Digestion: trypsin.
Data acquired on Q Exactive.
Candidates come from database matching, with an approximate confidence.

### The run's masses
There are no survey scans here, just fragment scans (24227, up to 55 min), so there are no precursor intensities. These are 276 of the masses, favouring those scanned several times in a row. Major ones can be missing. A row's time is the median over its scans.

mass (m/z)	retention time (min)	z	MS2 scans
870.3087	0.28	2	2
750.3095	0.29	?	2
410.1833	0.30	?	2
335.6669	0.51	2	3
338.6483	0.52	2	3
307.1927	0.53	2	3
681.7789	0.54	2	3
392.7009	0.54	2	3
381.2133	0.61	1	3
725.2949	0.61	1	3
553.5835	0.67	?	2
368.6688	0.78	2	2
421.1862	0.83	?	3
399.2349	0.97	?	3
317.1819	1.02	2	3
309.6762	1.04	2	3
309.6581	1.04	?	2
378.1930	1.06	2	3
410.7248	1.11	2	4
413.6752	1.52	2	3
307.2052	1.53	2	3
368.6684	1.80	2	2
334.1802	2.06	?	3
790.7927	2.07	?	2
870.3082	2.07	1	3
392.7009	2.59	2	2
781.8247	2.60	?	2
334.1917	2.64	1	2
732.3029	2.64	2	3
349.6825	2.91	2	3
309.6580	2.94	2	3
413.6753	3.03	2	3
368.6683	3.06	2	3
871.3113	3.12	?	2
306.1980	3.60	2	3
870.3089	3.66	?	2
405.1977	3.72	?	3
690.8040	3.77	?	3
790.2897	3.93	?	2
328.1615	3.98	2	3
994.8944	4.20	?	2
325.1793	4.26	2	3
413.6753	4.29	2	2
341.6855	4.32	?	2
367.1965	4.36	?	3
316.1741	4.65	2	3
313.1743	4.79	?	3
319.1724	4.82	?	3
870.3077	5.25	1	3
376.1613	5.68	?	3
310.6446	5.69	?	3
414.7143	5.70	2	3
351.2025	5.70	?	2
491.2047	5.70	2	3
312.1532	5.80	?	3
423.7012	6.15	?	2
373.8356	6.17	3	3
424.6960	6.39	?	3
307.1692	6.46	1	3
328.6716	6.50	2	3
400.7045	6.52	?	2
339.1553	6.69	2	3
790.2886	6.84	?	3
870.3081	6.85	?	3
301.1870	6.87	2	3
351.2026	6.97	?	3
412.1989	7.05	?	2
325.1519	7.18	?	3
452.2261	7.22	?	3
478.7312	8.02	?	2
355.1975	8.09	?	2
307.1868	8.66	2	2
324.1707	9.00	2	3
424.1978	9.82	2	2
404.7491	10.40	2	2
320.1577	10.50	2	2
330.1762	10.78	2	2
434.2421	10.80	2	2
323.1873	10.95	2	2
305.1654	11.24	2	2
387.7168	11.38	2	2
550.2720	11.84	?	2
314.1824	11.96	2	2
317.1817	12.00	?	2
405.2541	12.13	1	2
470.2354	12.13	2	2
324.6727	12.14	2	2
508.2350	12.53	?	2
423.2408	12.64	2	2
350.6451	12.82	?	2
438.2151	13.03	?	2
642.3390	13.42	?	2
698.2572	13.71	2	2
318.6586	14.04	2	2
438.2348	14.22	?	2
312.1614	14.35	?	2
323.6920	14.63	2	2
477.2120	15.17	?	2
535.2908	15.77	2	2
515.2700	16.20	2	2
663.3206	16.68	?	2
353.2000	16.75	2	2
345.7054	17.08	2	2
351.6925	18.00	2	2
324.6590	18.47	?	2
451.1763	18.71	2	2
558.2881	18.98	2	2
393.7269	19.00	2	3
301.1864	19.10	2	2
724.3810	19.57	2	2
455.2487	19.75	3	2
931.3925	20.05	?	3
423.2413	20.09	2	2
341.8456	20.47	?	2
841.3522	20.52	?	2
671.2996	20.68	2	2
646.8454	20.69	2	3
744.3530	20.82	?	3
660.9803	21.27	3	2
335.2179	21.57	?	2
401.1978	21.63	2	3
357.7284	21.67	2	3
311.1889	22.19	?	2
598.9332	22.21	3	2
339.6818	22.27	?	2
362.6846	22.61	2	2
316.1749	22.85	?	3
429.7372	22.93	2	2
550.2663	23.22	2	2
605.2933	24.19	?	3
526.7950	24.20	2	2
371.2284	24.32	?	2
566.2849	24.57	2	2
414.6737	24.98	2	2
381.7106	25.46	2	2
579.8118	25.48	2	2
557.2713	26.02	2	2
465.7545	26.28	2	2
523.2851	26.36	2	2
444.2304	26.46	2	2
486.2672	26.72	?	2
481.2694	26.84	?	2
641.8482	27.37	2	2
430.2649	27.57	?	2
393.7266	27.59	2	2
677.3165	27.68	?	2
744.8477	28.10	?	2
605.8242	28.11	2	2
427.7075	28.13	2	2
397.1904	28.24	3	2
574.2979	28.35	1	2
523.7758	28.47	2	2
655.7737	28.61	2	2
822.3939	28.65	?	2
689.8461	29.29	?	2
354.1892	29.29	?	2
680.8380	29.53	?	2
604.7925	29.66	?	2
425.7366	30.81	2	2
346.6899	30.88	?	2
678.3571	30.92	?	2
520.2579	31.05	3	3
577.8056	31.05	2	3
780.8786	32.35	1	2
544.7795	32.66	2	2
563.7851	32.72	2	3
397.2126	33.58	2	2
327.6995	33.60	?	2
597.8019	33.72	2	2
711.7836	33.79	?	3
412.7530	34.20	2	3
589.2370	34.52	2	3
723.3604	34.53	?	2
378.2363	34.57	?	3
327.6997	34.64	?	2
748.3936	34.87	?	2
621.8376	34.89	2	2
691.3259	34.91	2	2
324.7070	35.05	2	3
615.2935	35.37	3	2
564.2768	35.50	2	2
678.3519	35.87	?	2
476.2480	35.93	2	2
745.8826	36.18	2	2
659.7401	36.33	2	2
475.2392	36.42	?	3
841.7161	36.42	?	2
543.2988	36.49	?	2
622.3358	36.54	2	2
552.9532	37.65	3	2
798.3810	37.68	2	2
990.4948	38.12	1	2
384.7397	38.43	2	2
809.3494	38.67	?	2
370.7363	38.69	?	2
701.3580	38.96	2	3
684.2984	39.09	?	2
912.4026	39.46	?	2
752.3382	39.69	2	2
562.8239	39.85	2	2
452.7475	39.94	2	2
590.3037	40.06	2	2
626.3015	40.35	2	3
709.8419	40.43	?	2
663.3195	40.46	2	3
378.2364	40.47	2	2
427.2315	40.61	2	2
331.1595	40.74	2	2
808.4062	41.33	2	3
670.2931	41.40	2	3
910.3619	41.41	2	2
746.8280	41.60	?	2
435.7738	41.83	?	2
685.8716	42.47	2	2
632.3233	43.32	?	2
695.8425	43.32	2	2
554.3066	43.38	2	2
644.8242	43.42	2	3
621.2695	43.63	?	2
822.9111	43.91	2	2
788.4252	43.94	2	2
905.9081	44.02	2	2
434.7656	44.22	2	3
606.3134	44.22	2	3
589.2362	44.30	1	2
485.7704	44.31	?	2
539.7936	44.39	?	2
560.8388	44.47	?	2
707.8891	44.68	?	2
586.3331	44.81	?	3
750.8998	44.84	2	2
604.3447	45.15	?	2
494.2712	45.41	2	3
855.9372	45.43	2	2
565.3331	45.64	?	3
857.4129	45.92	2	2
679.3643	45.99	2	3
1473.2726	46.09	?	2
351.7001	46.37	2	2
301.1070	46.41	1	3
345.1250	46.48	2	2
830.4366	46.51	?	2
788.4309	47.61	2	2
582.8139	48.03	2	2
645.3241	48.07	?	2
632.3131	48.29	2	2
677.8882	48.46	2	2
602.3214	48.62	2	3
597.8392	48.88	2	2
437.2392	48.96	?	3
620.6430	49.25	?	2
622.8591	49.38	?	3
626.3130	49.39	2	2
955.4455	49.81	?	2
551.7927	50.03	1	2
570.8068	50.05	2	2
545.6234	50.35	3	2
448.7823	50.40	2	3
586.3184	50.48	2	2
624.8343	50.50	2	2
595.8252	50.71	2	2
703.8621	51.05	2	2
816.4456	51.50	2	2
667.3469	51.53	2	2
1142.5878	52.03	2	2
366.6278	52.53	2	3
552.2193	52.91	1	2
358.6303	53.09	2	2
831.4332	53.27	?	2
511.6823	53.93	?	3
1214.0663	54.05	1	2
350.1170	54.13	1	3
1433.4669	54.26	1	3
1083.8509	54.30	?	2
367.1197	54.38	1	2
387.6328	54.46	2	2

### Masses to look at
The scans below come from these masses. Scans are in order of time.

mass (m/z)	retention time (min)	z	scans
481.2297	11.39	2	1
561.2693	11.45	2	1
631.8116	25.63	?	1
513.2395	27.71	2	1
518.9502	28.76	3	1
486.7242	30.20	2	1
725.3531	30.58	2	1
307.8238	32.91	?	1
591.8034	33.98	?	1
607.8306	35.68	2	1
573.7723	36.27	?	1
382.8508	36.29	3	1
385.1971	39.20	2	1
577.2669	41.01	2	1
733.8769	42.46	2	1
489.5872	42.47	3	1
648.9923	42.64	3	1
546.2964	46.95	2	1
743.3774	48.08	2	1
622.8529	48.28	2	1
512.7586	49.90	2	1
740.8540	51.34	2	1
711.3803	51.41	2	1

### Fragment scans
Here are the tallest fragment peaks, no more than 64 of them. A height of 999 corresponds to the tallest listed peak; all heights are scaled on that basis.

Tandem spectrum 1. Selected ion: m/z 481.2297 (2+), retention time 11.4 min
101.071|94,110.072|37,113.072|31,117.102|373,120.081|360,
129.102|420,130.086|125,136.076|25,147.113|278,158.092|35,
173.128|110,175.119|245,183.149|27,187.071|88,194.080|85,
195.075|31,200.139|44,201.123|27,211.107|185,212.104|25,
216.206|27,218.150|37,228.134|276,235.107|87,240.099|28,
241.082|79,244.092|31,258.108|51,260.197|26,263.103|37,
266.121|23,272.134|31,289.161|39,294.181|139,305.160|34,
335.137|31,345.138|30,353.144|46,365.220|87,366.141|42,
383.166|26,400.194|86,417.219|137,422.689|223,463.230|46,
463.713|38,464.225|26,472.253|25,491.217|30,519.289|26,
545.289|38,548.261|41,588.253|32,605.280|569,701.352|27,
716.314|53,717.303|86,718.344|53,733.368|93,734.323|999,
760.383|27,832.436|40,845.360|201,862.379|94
Peak assignments: {"175.119": "y(1) +R", "289.161": "y(2) +N", "417.219": "y(3) +Q", "548.261": "y(4) +M", "605.280": "y(5) +G", "734.323": "y(6) +E", "862.379": "y(7) +Q", "228.134": "b(2) +VQ", "158.092": "y(1)-NH3", "272.134": "y(2)-NH3", "400.194": "y(3)-NH3", "266.121": "y(4)-NH3++", "588.253": "y(5)-NH3", "716.314": "y(6)-H2O", "717.303": "y(6)-NH3", "845.360": "y(7)-NH3", "422.689": "y(7)-H2O++", "211.107": "b(2)-NH3", "200.139": "a(2)", "187.071": "internal-EG", "240.099": "internal-QE-H2O", "258.108": "internal-QE", "101.071": "imm. Q"}
Interpretation: VQEGMQNR
Probability correct: 0.99

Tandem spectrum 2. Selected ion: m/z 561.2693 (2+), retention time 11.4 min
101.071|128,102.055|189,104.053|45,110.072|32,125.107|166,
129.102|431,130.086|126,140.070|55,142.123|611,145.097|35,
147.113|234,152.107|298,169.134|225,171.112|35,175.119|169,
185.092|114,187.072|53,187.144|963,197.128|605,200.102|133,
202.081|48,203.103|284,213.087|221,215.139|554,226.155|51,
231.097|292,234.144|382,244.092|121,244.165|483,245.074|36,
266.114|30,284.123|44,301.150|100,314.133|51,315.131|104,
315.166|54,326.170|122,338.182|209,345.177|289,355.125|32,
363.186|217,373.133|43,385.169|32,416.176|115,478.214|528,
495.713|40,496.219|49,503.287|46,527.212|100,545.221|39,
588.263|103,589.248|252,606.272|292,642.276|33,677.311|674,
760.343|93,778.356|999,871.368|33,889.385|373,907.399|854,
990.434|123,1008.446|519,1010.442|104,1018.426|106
Peak assignments: {"147.113": "y(1) +K", "234.144": "y(2) +S", "363.186": "y(3) +E", "478.214": "y(4) +D", "606.272": "y(5) +Q", "677.311": "y(6) +A", "778.356": "y(7) +T", "907.399": "y(8) +E", "1008.446": "y(9) +T", "215.139": "b(2) +IT", "129.102": "y(1)-H2O", "130.086": "y(1)-NH3", "345.177": "y(3)-H2O", "588.263": "y(5)-H2O", "589.248": "y(5)-NH3", "760.343": "y(7)-H2O", "889.385": "y(8)-H2O", "990.434": "y(9)-H2O", "496.219": "y(9)-NH3++", "197.128": "b(2)-H2O", "326.170": "b(3)-H2O", "871.368": "b(8)-NH3", "187.144": "a(2)", "200.102": "internal-AQ", "203.103": "internal-TE-CO", "213.087": "internal-TE-H2O", "231.097": "internal-TE", "244.092": "internal-QD", "245.074": "internal-DE", "301.150": "internal-TAQ", "315.131": "internal-AQD", "355.125": "internal-QDE-H2O", "373.133": "internal-QDE", "416.176": "internal-TAQD", "101.071": "imm. Q", "102.055": "imm. E"}
Interpretation: ITETAQDESK
Probability correct: 0.99

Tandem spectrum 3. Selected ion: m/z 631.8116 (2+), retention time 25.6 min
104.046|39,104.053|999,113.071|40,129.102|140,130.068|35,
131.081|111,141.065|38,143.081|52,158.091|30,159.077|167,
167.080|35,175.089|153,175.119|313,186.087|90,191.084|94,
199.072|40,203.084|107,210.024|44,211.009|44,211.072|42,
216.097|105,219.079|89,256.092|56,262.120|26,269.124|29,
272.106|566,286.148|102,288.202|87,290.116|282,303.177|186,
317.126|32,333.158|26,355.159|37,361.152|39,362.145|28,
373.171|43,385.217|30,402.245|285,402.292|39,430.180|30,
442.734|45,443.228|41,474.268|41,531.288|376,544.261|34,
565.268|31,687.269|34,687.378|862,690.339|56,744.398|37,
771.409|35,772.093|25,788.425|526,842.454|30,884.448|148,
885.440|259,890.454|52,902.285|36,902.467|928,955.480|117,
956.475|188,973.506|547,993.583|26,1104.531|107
Peak assignments: {"175.119": "y(1) +R", "303.177": "y(2) +Q", "402.245": "y(3) +V", "531.288": "y(4) +E", "687.378": "y(6) +GV", "788.425": "y(7) +T", "902.467": "y(8) +N", "973.506": "y(9) +A", "159.077": "b(2) +AS", "290.116": "b(3) +M", "361.152": "b(4) +A", "158.091": "y(1)-NH3", "286.148": "y(2)-NH3", "385.217": "y(3)-NH3", "885.440": "y(8)-NH3", "442.734": "y(8)-H2O++", "443.228": "y(8)-NH3++", "956.475": "y(9)-NH3", "544.261": "y(10)-NH3++", "141.065": "b(2)-H2O", "272.106": "b(3)-H2O", "131.081": "a(2)", "262.120": "a(3)", "333.158": "a(4)", "175.089": "internal-MA-CO", "186.087": "internal-AN", "191.084": "internal-SM-CO", "203.084": "internal-MA", "216.097": "internal-NT", "219.079": "internal-SM", "317.126": "internal-MAN", "104.053": "imm. M"}
Interpretation: ASMANTGVEVQR
Probability correct: 0.99

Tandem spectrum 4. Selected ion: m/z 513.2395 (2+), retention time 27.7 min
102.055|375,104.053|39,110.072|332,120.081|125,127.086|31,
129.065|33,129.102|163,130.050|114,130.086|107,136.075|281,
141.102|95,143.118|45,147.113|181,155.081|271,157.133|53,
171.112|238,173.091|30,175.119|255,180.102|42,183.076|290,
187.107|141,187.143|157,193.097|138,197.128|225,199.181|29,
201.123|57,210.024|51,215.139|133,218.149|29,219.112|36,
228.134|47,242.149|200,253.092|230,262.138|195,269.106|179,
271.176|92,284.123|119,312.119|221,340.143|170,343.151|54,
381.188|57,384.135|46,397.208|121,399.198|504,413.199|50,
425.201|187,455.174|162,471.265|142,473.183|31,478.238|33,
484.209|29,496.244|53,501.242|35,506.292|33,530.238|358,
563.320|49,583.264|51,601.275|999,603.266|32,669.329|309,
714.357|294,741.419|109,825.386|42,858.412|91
Peak assignments: {"147.113": "y(1) +K", "262.138": "y(2) +D", "399.198": "y(3) +H", "530.238": "y(4) +M", "601.275": "y(5) +A", "714.357": "y(6) +I", "183.076": "b(2) +(pyro)-QA", "312.119": "b(3) +E", "425.201": "b(4) +I", "496.244": "b(5) +A", "129.102": "y(1)-H2O", "130.086": "y(1)-NH3", "381.188": "y(3)-H2O", "583.264": "y(5)-H2O", "825.386": "y(7)-H2O", "413.199": "y(7)-H2O++", "155.081": "a(2)", "284.123": "a(3)", "397.208": "a(4)", "253.092": "internal-HD", "269.106": "internal-MH", "340.143": "internal-AMH", "384.135": "internal-MHD", "102.055": "imm. E", "104.053": "imm. M", "110.072": "imm. H"}
Interpretation: (pyro)-QAEIAMHDK
Probability correct: 0.99

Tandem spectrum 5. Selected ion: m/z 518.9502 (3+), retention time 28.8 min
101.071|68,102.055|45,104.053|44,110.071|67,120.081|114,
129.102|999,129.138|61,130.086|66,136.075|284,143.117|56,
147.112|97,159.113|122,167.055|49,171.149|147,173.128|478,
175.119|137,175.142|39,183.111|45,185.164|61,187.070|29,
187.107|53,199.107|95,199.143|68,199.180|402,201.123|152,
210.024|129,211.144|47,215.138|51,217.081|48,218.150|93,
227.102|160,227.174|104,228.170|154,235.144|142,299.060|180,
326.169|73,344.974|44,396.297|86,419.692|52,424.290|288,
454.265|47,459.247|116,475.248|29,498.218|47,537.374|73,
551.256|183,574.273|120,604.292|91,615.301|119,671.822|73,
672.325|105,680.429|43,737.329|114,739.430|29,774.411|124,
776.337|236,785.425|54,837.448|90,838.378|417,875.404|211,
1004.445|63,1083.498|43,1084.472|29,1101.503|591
Peak assignments: {"147.112": "y(1) +K", "218.150": "y(2) +A", "475.248": "y(4) +QE", "604.292": "y(5) +E", "776.337": "y(7) +GD", "875.404": "y(8) +V", "1004.445": "y(9) +E", "1101.503": "y(10) +P", "551.256": "y(10)++", "615.301": "y(11)++ +K", "227.174": "b(2) +II", "680.429": "b(6)", "129.102": "y(1)-H2O", "130.086": "y(1)-NH3", "201.123": "y(2)-NH3", "1083.498": "y(10)-H2O", "1084.472": "y(10)-NH3", "199.180": "a(2)", "326.169": "internal-PEV", "454.265": "internal-VKPE", "498.218": "internal-PEVGD", "101.071": "imm. Q", "102.055": "imm. E"}
Interpretation: IIVKPEVGDEQEAK
Probability correct: 0.99

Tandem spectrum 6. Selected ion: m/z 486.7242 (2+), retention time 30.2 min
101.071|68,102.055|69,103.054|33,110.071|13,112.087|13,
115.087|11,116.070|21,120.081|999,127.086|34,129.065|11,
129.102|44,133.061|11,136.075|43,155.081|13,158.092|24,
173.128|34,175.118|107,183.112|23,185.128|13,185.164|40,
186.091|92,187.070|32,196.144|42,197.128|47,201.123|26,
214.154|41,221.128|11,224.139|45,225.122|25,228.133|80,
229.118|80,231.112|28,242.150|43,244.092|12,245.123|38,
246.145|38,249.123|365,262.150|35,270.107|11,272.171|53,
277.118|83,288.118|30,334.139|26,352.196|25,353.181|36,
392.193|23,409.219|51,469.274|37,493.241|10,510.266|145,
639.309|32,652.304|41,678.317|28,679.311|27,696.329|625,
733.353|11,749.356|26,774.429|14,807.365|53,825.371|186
Peak assignments: {"175.118": "y(1) +R", "262.150": "y(2) +S", "409.219": "y(3) +F", "510.266": "y(4) +T", "639.309": "y(5) +E", "696.329": "y(6) +G", "825.371": "y(7) +E", "277.118": "b(2) +FE", "334.139": "b(3) +G", "158.092": "y(1)-NH3", "245.123": "y(2)-NH3", "392.193": "y(3)-NH3", "493.241": "y(4)-NH3", "678.317": "y(6)-H2O", "807.365": "y(7)-H2O", "249.123": "a(2)", "187.070": "internal-EG", "270.107": "internal-GET-H2O", "288.118": "internal-GET", "102.055": "imm. E", "112.087": "imm. R-NH3", "120.081": "imm. F"}
Interpretation: FEGETFSR
Probability correct: 0.99

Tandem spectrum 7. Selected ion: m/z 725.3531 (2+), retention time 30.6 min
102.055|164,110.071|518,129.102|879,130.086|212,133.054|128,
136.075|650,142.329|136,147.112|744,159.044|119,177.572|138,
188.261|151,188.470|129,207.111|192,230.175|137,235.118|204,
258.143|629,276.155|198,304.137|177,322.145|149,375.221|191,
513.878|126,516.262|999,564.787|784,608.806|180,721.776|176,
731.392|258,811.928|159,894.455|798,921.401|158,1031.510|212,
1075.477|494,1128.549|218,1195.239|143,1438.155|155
Peak assignments: {"147.112": "y(1) +K", "276.155": "y(2) +E", "375.221": "y(3) +V", "731.392": "y(7)", "894.455": "y(8) +Y", "1031.510": "y(9) +H", "516.262": "y(9)++", "1128.549": "y(10) +P", "564.787": "y(10)++", "322.145": "b(3) +YAS", "1075.477": "b(10)", "129.102": "y(1)-H2O", "130.086": "y(1)-NH3", "258.143": "y(2)-H2O", "207.111": "a(2)", "235.118": "internal-PH", "102.055": "imm. E", "110.071": "imm. H", "136.075": "imm. Y"}
Interpretation: YASPHYEGGLVEK
Probability correct: 0.99

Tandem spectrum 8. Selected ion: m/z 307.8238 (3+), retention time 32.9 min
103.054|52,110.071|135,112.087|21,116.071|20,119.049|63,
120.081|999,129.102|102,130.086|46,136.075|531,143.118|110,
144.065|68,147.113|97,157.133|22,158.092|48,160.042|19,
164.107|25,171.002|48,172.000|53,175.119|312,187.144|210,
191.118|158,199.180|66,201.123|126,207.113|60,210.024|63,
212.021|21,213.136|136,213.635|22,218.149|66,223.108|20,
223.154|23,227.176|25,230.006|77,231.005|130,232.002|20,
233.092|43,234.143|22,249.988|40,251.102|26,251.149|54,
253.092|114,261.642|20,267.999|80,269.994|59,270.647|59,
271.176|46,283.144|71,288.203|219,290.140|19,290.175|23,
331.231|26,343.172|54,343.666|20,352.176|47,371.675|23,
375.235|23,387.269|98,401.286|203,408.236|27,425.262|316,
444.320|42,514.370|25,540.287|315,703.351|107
Peak assignments: {"175.119": "y(1) +R", "288.203": "y(2) +I", "425.262": "y(3) +H", "213.136": "y(3)++", "540.287": "y(4) +D", "270.647": "y(4)++", "703.351": "y(5) +Y", "352.176": "y(5)++", "158.092": "y(1)-NH3", "271.176": "y(2)-NH3", "408.236": "y(3)-NH3", "261.642": "y(4)-H2O++", "343.172": "y(5)-H2O++", "343.666": "y(5)-NH3++", "191.118": "a(2)", "223.154": "internal-HI-CO", "251.149": "internal-HI", "253.092": "internal-DH", "110.071": "imm. H", "112.087": "imm. R-NH3", "120.081": "imm. F", "136.075": "imm. Y"}
Interpretation: AFYDHIR
Probability correct: 0.99

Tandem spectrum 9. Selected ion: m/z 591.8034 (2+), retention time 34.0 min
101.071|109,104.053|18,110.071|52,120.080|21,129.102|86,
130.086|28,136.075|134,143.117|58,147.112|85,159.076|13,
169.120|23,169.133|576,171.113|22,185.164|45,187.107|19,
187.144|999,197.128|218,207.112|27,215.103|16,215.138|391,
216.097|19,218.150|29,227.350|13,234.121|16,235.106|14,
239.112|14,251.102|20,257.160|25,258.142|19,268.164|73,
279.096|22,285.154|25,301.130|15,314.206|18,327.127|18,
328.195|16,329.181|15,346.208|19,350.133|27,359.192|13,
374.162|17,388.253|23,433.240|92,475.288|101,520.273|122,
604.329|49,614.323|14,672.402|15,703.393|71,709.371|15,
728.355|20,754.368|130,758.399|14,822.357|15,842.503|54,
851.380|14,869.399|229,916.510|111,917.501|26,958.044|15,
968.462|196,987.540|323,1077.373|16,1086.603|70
Peak assignments: {"147.112": "y(1) +K", "218.150": "y(2) +A", "346.208": "y(3) +Q", "433.240": "y(4) +S", "520.273": "y(5) +S", "754.368": "y(7) +YA", "869.399": "y(8) +D", "968.462": "y(9) +V", "215.138": "b(2) +TL", "314.206": "b(3) +V", "129.102": "y(1)-H2O", "130.086": "y(1)-NH3", "328.195": "y(3)-H2O", "329.181": "y(3)-NH3", "851.380": "y(8)-H2O", "197.128": "b(2)-H2O", "187.144": "a(2)", "159.076": "internal-AS", "187.107": "internal-VD-CO", "207.112": "internal-YA-CO", "215.103": "internal-VD", "216.097": "internal-SQ", "235.106": "internal-YA", "251.102": "internal-DY-CO", "279.096": "internal-DY", "350.133": "internal-DYA", "101.071": "imm. Q", "136.075": "imm. Y"}
Interpretation: TLVDYASSQAK
Probability correct: 0.99

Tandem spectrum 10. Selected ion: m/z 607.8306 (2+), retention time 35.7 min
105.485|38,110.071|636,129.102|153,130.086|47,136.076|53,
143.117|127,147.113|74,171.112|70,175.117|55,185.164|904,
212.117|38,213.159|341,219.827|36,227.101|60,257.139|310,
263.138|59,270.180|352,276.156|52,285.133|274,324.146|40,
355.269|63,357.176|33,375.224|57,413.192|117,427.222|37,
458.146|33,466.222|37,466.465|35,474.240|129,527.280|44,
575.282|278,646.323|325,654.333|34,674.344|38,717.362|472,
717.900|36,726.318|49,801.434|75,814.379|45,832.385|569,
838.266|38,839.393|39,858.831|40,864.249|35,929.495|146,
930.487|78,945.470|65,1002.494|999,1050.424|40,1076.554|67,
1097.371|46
Peak assignments: no ion series assigned
Interpretation: not identified

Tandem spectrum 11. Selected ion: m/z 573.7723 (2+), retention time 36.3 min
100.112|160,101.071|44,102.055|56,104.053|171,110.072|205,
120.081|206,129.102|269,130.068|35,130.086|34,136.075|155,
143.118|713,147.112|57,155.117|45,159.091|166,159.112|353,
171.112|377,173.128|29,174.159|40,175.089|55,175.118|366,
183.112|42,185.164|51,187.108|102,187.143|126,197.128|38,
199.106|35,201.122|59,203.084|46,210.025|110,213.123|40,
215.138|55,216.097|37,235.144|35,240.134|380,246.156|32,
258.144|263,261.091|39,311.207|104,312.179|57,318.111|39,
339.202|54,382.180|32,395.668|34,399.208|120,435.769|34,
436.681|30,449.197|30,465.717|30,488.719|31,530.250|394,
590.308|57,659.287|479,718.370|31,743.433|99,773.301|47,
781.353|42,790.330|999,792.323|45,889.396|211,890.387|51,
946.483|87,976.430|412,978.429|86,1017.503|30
Peak assignments: {"175.118": "y(1) +R", "312.179": "y(2) +H", "399.208": "y(3) +S", "530.250": "y(4) +M", "659.287": "y(5) +E", "790.330": "y(6) +M", "395.668": "y(6)++", "889.396": "y(7) +V", "976.430": "y(8) +S", "488.719": "y(8)++", "171.112": "b(2) +GL", "258.144": "b(3) +S", "382.180": "y(3)-NH3", "773.301": "y(6)-NH3", "240.134": "b(3)-H2O", "339.202": "b(4)-H2O", "143.118": "a(2)", "159.112": "internal-SV-CO", "173.128": "internal-LS-CO", "183.112": "internal-LS-H2O", "187.108": "internal-SV", "201.122": "internal-LS", "261.091": "internal-ME", "102.055": "imm. E", "104.053": "imm. M", "110.072": "imm. H"}
Interpretation: GLSVMEMSHR
Probability correct: 0.99

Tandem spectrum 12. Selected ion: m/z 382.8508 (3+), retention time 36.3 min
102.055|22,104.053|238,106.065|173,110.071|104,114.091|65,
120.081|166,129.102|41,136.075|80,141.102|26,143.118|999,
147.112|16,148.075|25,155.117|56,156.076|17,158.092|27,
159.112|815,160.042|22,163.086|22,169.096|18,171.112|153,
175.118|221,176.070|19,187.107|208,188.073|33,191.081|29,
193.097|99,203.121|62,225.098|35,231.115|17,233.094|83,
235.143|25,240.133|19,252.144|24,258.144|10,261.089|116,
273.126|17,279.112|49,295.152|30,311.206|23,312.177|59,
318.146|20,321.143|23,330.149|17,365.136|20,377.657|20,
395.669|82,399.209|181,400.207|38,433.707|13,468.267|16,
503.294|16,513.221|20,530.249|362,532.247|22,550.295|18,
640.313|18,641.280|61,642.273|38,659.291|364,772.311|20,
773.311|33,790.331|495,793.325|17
Same neutral mass as scan 11, in a different charge state and at about the same time. The peaks in common include scan 11's b(3), y(1), y(2), y(3), y(4), y(5), y(6) and y(6)++.
Peak assignments: {"175.118": "y(1) +R", "312.177": "y(2) +H", "399.209": "y(3) +S", "530.249": "y(4) +M", "659.291": "y(5) +E", "330.149": "y(5)++", "790.331": "y(6) +M", "395.669": "y(6)++", "171.112": "b(2) +GL", "258.144": "b(3) +S", "158.092": "y(1)-NH3", "295.152": "y(2)-NH3", "513.221": "y(4)-NH3", "641.280": "y(5)-H2O", "321.143": "y(5)-H2O++", "773.311": "y(6)-NH3", "240.133": "b(3)-H2O", "143.118": "a(2)", "159.112": "internal-SV-CO", "169.096": "internal-SV-H2O", "187.107": "internal-SV", "203.121": "internal-VM-CO", "225.098": "internal-SH", "231.115": "internal-VM", "233.094": "internal-ME-CO", "261.089": "internal-ME", "318.146": "internal-SVM", "102.055": "imm. E", "104.053": "imm. M", "110.071": "imm. H"}
Interpretation: GLSVMEMSHR
Probability correct: 0.99

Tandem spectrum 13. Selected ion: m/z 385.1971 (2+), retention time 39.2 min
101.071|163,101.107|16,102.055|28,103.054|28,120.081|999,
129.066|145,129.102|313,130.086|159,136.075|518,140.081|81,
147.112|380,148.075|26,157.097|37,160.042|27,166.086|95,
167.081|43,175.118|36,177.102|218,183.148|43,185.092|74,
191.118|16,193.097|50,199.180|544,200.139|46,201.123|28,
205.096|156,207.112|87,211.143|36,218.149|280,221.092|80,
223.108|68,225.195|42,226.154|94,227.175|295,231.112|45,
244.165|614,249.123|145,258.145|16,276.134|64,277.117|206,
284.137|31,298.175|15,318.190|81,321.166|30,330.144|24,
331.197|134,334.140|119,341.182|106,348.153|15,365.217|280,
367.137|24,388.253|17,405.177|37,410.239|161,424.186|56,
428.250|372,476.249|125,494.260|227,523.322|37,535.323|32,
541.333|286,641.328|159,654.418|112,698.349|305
Peak assignments: {"147.112": "y(1) +K", "218.149": "y(2) +A", "365.217": "y(3) +F", "494.260": "y(4) +E", "641.328": "y(5) +F", "321.166": "y(5)++", "698.349": "y(6) +G", "129.066": "b(2) +AG", "276.134": "b(3) +F", "405.177": "b(4) +E", "129.102": "y(1)-H2O", "130.086": "y(1)-NH3", "200.139": "y(2)-H2O", "201.123": "y(2)-NH3", "476.249": "y(4)-H2O", "101.071": "a(2)", "330.144": "internal-EFA-H2O", "334.140": "internal-GFE", "348.153": "internal-EFA", "424.186": "internal-FEF", "101.107": "imm. K", "102.055": "imm. E", "120.081": "imm. F"}
Interpretation: AGFEFAK
Probability correct: 0.99

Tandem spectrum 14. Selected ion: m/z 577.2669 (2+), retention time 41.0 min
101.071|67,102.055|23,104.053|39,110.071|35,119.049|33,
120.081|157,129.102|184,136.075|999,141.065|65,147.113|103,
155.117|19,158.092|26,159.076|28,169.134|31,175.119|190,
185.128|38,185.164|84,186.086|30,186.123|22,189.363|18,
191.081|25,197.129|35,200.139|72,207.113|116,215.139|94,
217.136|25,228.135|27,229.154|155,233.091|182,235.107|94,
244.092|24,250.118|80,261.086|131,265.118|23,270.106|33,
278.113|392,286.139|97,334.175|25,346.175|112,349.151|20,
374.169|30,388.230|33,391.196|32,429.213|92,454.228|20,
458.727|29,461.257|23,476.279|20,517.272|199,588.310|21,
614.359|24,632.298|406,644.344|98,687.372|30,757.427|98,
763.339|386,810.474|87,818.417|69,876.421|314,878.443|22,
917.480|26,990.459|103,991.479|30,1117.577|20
Peak assignments: {"175.119": "y(1) +R", "388.230": "y(3) +NV", "517.272": "y(4) +E", "632.298": "y(5) +D", "763.339": "y(6) +M", "876.421": "y(7) +L", "990.459": "y(8) +N", "278.113": "b(2) +YN", "391.196": "b(3) +L", "158.092": "y(1)-NH3", "261.086": "b(2)-NH3", "374.169": "b(3)-NH3", "250.118": "a(2)", "200.139": "internal-NL-CO", "228.135": "internal-NL", "244.092": "internal-EN", "102.055": "imm. E", "104.053": "imm. M", "136.075": "imm. Y"}
Interpretation: YNLMDENVR
Probability correct: 0.99

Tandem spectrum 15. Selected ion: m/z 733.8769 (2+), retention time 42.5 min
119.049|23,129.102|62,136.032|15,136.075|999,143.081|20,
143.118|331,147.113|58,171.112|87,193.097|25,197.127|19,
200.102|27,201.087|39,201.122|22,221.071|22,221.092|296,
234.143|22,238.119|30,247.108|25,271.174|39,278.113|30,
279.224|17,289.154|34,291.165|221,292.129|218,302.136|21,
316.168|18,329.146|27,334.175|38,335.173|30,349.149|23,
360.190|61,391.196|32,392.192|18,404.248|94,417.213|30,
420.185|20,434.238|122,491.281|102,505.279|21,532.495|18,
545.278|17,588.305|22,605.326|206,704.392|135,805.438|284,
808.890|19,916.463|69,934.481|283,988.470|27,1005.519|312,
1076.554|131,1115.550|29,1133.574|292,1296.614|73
Peak assignments: {"147.113": "y(1) +K", "234.143": "y(2) +S", "291.165": "y(3) +G", "404.248": "y(4) +I", "491.281": "y(5) +S", "605.326": "y(6) +N", "704.392": "y(7) +V", "805.438": "y(8) +T", "934.481": "y(9) +E", "1005.519": "y(10) +A", "1076.554": "y(11) +A", "1133.574": "y(12) +G", "171.112": "b(2) +GI", "334.175": "b(3) +Y", "391.196": "b(4) +G", "129.102": "y(1)-H2O", "916.463": "y(9)-H2O", "316.168": "b(3)-H2O", "143.118": "a(2)", "143.081": "internal-AA", "193.097": "internal-YG-CO", "200.102": "internal-GAA", "201.087": "internal-AE", "201.122": "internal-TV", "221.092": "internal-YG", "292.129": "internal-YGA", "302.136": "internal-AET", "329.146": "internal-GAAE", "136.075": "imm. Y"}
Interpretation: GIYGAAETVNSIGSK
Probability correct: 0.99

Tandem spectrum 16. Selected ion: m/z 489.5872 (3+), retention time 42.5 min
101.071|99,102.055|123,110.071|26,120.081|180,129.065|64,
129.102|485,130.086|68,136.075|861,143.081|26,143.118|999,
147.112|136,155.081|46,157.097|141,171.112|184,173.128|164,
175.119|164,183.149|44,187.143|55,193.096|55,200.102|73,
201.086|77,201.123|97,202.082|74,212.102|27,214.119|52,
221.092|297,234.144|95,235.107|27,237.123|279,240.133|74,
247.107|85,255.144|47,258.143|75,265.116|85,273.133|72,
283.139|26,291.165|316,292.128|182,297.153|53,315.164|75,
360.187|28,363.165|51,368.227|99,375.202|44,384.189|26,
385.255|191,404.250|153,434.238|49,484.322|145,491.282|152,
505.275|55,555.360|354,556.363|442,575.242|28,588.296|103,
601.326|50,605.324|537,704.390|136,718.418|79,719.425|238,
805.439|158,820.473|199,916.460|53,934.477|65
Same neutral mass as scan 15, at another charge and at about the same time. The peaks in common include that scan's y(2), y(3), y(4), y(5), y(6), y(7), y(8) and y(9).
Peak assignments: {"147.112": "y(1) +K", "234.144": "y(2) +S", "291.165": "y(3) +G", "404.250": "y(4) +I", "491.282": "y(5) +S", "605.324": "y(6) +N", "704.390": "y(7) +V", "805.439": "y(8) +T", "934.477": "y(9) +E", "171.112": "b(2) +GI", "129.102": "y(1)-H2O", "130.086": "y(1)-NH3", "588.296": "y(6)-NH3", "143.118": "a(2)", "101.071": "internal-GA-CO", "129.065": "internal-GA", "143.081": "internal-AA", "173.128": "internal-TV-CO", "193.096": "internal-YG-CO", "200.102": "internal-GAA", "201.086": "internal-AE", "201.123": "internal-TV", "202.082": "internal-NS", "214.119": "internal-VN", "221.092": "internal-YG", "240.133": "internal-SIG-H2O", "258.143": "internal-SIG", "292.128": "internal-YGA", "297.153": "internal-TVN-H2O", "315.164": "internal-TVN", "363.165": "internal-YGAA", "102.055": "imm. E", "136.075": "imm. Y"}
Interpretation: GIYGAAETVNSIGSK
Probability correct: 0.99

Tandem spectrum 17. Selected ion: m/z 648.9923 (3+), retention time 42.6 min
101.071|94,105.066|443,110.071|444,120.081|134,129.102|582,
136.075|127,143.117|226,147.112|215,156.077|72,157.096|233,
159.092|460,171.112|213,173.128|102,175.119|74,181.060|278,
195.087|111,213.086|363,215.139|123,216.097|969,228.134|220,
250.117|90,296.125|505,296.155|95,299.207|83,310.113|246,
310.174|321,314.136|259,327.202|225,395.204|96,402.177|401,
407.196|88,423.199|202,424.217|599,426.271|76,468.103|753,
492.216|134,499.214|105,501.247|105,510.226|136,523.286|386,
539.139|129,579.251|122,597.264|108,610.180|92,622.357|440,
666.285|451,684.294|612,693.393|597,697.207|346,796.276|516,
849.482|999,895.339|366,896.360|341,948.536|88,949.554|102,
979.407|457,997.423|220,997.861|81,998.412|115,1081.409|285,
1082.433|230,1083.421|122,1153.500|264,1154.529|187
Peak assignments: {"147.112": "y(1) +K", "310.174": "y(2) +Y", "424.217": "y(3) +N", "523.286": "y(4) +V", "622.357": "y(5) +V", "693.393": "y(6) +A", "849.482": "y(8) +GV", "948.536": "y(9) +V", "195.087": "b(2) +HG", "310.113": "b(3) +D", "423.199": "b(4) +I", "510.226": "b(5) +S", "597.264": "b(6) +S", "684.294": "b(7) +S", "896.360": "b(9) +PD", "997.423": "b(10) +T", "499.214": "b(10)++", "1153.500": "b(12) +VG", "129.102": "y(1)-H2O", "407.196": "y(3)-NH3", "492.216": "b(5)-H2O", "579.251": "b(6)-H2O", "666.285": "b(7)-H2O", "979.407": "b(10)-H2O", "395.204": "a(4)", "143.117": "internal-VA-CO", "157.096": "internal-VG", "171.112": "internal-VA", "213.086": "internal-PD", "228.134": "internal-GVA", "296.125": "internal-PDT-H2O", "314.136": "internal-PDT", "327.202": "internal-VGVA", "110.071": "imm. H", "136.075": "imm. Y"}
Interpretation: HGDISSSPDTVGVAVVNYK
Probability correct: 0.99

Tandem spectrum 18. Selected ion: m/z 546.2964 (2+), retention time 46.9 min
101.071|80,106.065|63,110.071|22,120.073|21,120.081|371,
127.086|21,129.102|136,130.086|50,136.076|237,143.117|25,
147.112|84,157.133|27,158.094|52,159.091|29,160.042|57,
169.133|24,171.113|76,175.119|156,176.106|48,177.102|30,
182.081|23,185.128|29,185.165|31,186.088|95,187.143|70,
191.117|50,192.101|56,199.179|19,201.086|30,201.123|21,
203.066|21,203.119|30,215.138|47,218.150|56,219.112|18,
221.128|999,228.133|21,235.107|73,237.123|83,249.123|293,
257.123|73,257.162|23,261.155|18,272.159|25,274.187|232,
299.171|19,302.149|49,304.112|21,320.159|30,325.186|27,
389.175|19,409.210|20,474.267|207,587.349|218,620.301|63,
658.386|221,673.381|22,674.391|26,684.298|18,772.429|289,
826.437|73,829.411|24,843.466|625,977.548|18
Peak assignments: {"175.119": "y(1) +R", "274.187": "y(2) +V", "474.267": "y(4) +AE", "587.349": "y(5) +I", "658.386": "y(6) +A", "772.429": "y(7) +N", "843.466": "y(8) +A", "249.123": "b(2) +TF", "320.159": "b(3) +A", "158.094": "y(1)-NH3", "257.162": "y(2)-NH3", "826.437": "y(8)-NH3", "302.149": "b(3)-H2O", "221.128": "a(2)", "157.133": "internal-AI-CO", "185.128": "internal-AI", "186.088": "internal-AN", "191.117": "internal-FA-CO", "201.086": "internal-AE", "219.112": "internal-FA", "257.123": "internal-ANA", "299.171": "internal-NAI", "120.081": "imm. F"}
Interpretation: TFANAIAEVR
Probability correct: 0.99

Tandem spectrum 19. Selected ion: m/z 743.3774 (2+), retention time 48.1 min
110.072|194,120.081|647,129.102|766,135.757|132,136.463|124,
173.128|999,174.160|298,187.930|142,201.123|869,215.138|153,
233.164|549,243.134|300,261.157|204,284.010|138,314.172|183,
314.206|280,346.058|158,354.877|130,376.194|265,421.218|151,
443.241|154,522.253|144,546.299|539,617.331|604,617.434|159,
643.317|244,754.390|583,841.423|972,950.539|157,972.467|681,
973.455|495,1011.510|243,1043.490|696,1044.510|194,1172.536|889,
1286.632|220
Peak assignments: {"376.194": "y(3) +SNR", "546.299": "y(5) +GI", "617.331": "y(6) +A", "754.390": "y(7) +H", "841.423": "y(8) +S", "421.218": "y(8)++", "972.467": "y(9) +M", "1043.490": "y(10) +A", "522.253": "y(10)++", "1172.536": "y(11) +E", "643.317": "y(12)++ +I", "201.123": "b(2) +SL", "314.206": "b(3) +I", "443.241": "b(4) +E", "173.128": "a(2)", "215.138": "internal-IE-CO", "243.134": "internal-IE", "314.172": "internal-IEA", "110.072": "imm. H"}
Interpretation: SLIEAMSHAGISNR
Probability correct: 0.99

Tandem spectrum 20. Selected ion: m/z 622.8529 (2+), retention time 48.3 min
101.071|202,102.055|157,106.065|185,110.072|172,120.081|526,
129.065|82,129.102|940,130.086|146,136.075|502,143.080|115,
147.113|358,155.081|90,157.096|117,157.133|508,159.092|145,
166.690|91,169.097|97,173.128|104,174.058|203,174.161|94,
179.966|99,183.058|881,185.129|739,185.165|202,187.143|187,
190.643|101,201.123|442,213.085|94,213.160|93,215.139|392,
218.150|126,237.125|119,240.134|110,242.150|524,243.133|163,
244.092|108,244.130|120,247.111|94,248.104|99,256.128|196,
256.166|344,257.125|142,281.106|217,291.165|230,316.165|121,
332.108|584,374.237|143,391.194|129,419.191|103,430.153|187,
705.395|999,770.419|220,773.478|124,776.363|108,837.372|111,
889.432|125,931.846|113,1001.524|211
Peak assignments: no ion series assigned
Interpretation: unknown

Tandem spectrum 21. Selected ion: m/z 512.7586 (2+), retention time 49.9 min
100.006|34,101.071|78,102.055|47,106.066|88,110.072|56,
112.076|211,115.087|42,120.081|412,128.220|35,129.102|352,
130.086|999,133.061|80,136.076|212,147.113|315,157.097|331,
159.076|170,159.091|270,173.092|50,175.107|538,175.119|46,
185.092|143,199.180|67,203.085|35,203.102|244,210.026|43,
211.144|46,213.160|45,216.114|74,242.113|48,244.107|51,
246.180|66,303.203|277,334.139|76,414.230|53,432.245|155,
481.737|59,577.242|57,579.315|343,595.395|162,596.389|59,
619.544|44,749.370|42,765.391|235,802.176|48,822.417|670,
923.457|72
Peak assignments: {"147.113": "y(1) +K", "246.180": "y(2) +V", "303.203": "y(3) +G", "432.245": "y(4) +E", "579.315": "y(5) +F", "765.391": "y(6) +W", "822.417": "y(7) +G", "923.457": "y(8) +T", "203.102": "b(2) +TT", "129.102": "y(1)-H2O", "130.086": "y(1)-NH3", "414.230": "y(4)-H2O", "185.092": "b(2)-H2O", "242.113": "b(3)-H2O", "175.107": "a(2)", "157.097": "internal-GV", "159.076": "internal-TG", "216.114": "internal-GW-CO", "244.107": "internal-GW", "334.139": "internal-FEG", "102.055": "imm. E", "120.081": "imm. F", "159.091": "imm. W"}
Interpretation: TTGWFEGVK
Probability correct: 0.99

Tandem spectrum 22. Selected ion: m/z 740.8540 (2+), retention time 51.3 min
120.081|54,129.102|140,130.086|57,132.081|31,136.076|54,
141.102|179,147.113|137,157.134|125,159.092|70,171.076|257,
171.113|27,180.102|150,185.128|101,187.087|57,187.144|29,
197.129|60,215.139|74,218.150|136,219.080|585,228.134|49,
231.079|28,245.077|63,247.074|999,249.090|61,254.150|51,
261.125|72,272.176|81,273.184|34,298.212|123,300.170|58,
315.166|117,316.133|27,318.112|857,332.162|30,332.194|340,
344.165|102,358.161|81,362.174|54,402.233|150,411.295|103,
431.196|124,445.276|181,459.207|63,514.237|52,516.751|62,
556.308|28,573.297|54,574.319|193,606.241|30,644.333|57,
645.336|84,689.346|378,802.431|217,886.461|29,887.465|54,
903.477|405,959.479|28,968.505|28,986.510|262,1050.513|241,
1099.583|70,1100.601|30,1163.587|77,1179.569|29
Peak assignments: {"147.113": "y(1) +K", "218.150": "y(2) +A", "332.194": "y(3) +N", "445.276": "y(4) +I", "574.319": "y(5) +E", "689.346": "y(6) +D", "802.431": "y(7) +I", "903.477": "y(8) +T", "1050.513": "y(9) +M(ox)", "1163.587": "y(10) +L", "247.074": "b(2) +DM", "318.112": "b(3) +A", "431.196": "b(4) +L", "129.102": "y(1)-H2O", "130.086": "y(1)-NH3", "315.166": "y(3)-NH3", "556.308": "y(5)-H2O", "986.510": "y(9)-CH4SO", "516.751": "y(9)-H2O++", "573.297": "y(10)-H2O++", "219.080": "a(2)", "157.134": "internal-AL-CO", "185.128": "internal-AL", "187.144": "internal-TI-CO", "197.129": "internal-TI-H2O", "215.139": "internal-TI", "228.134": "internal-IN", "231.079": "internal-M(ox)T-H2O", "245.077": "internal-DE", "249.090": "internal-M(ox)T", "261.125": "internal-LM(ox)", "332.162": "internal-ALM(ox)", "344.165": "internal-LM(ox)T-H2O", "358.161": "internal-IDE", "362.174": "internal-LM(ox)T", "459.207": "internal-TIDE"}
Interpretation: DMALM(ox)TIDEINAK
Probability correct: 0.99

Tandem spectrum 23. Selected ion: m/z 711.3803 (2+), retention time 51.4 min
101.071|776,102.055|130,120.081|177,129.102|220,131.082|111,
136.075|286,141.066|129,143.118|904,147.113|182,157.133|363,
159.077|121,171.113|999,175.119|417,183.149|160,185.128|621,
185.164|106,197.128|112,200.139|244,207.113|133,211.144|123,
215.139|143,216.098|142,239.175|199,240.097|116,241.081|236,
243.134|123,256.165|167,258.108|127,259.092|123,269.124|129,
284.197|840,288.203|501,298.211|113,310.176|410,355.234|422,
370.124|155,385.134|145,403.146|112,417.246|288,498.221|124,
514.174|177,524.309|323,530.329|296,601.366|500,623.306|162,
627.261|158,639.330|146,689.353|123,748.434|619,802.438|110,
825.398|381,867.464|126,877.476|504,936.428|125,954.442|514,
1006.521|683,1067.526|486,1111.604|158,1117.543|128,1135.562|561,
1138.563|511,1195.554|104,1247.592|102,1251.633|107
Peak assignments: {"147.113": "y(1) +K", "310.176": "y(2) +Y", "524.309": "y(4) +TI", "639.330": "y(5) +D", "825.398": "y(7) +DA", "954.442": "y(8) +E", "1067.526": "y(9) +L", "1138.563": "y(10) +A", "171.113": "b(2) +AV", "284.197": "b(3) +I", "355.234": "b(4) +A", "129.102": "y(1)-H2O", "936.428": "y(8)-H2O", "143.118": "a(2)", "298.211": "internal-IAL", "403.146": "internal-DADT", "102.055": "imm. E", "136.075": "imm. Y"}
Interpretation: AVIALEDADTIYK
Probability correct: 0.99

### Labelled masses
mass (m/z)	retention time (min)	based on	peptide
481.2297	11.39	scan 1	VQEGMQNR
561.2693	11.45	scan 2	ITETAQDESK
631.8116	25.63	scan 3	ASMANTGVEVQR
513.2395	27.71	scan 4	(pyro)-QAEIAMHDK
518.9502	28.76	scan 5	IIVKPEVGDEQEAK
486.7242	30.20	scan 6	FEGETFSR
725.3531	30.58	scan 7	YASPHYEGGLVEK
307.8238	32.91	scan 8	AFYDHIR
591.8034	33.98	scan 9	TLVDYASSQAK
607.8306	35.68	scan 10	not assigned
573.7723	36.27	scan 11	GLSVMEMSHR
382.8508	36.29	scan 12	GLSVMEMSHR
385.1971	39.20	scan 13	AGFEFAK
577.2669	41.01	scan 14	YNLMDENVR
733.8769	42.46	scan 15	GIYGAAETVNSIGSK
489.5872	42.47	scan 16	GIYGAAETVNSIGSK
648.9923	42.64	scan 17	HGDISSSPDTVGVAVVNYK
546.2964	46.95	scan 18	TFANAIAEVR
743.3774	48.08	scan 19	SLIEAMSHAGISNR
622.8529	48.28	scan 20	not assigned
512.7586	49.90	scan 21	TTGWFEGVK
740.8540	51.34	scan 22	DMALM(ox)TIDEINAK
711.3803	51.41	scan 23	AVIALEDADTIYK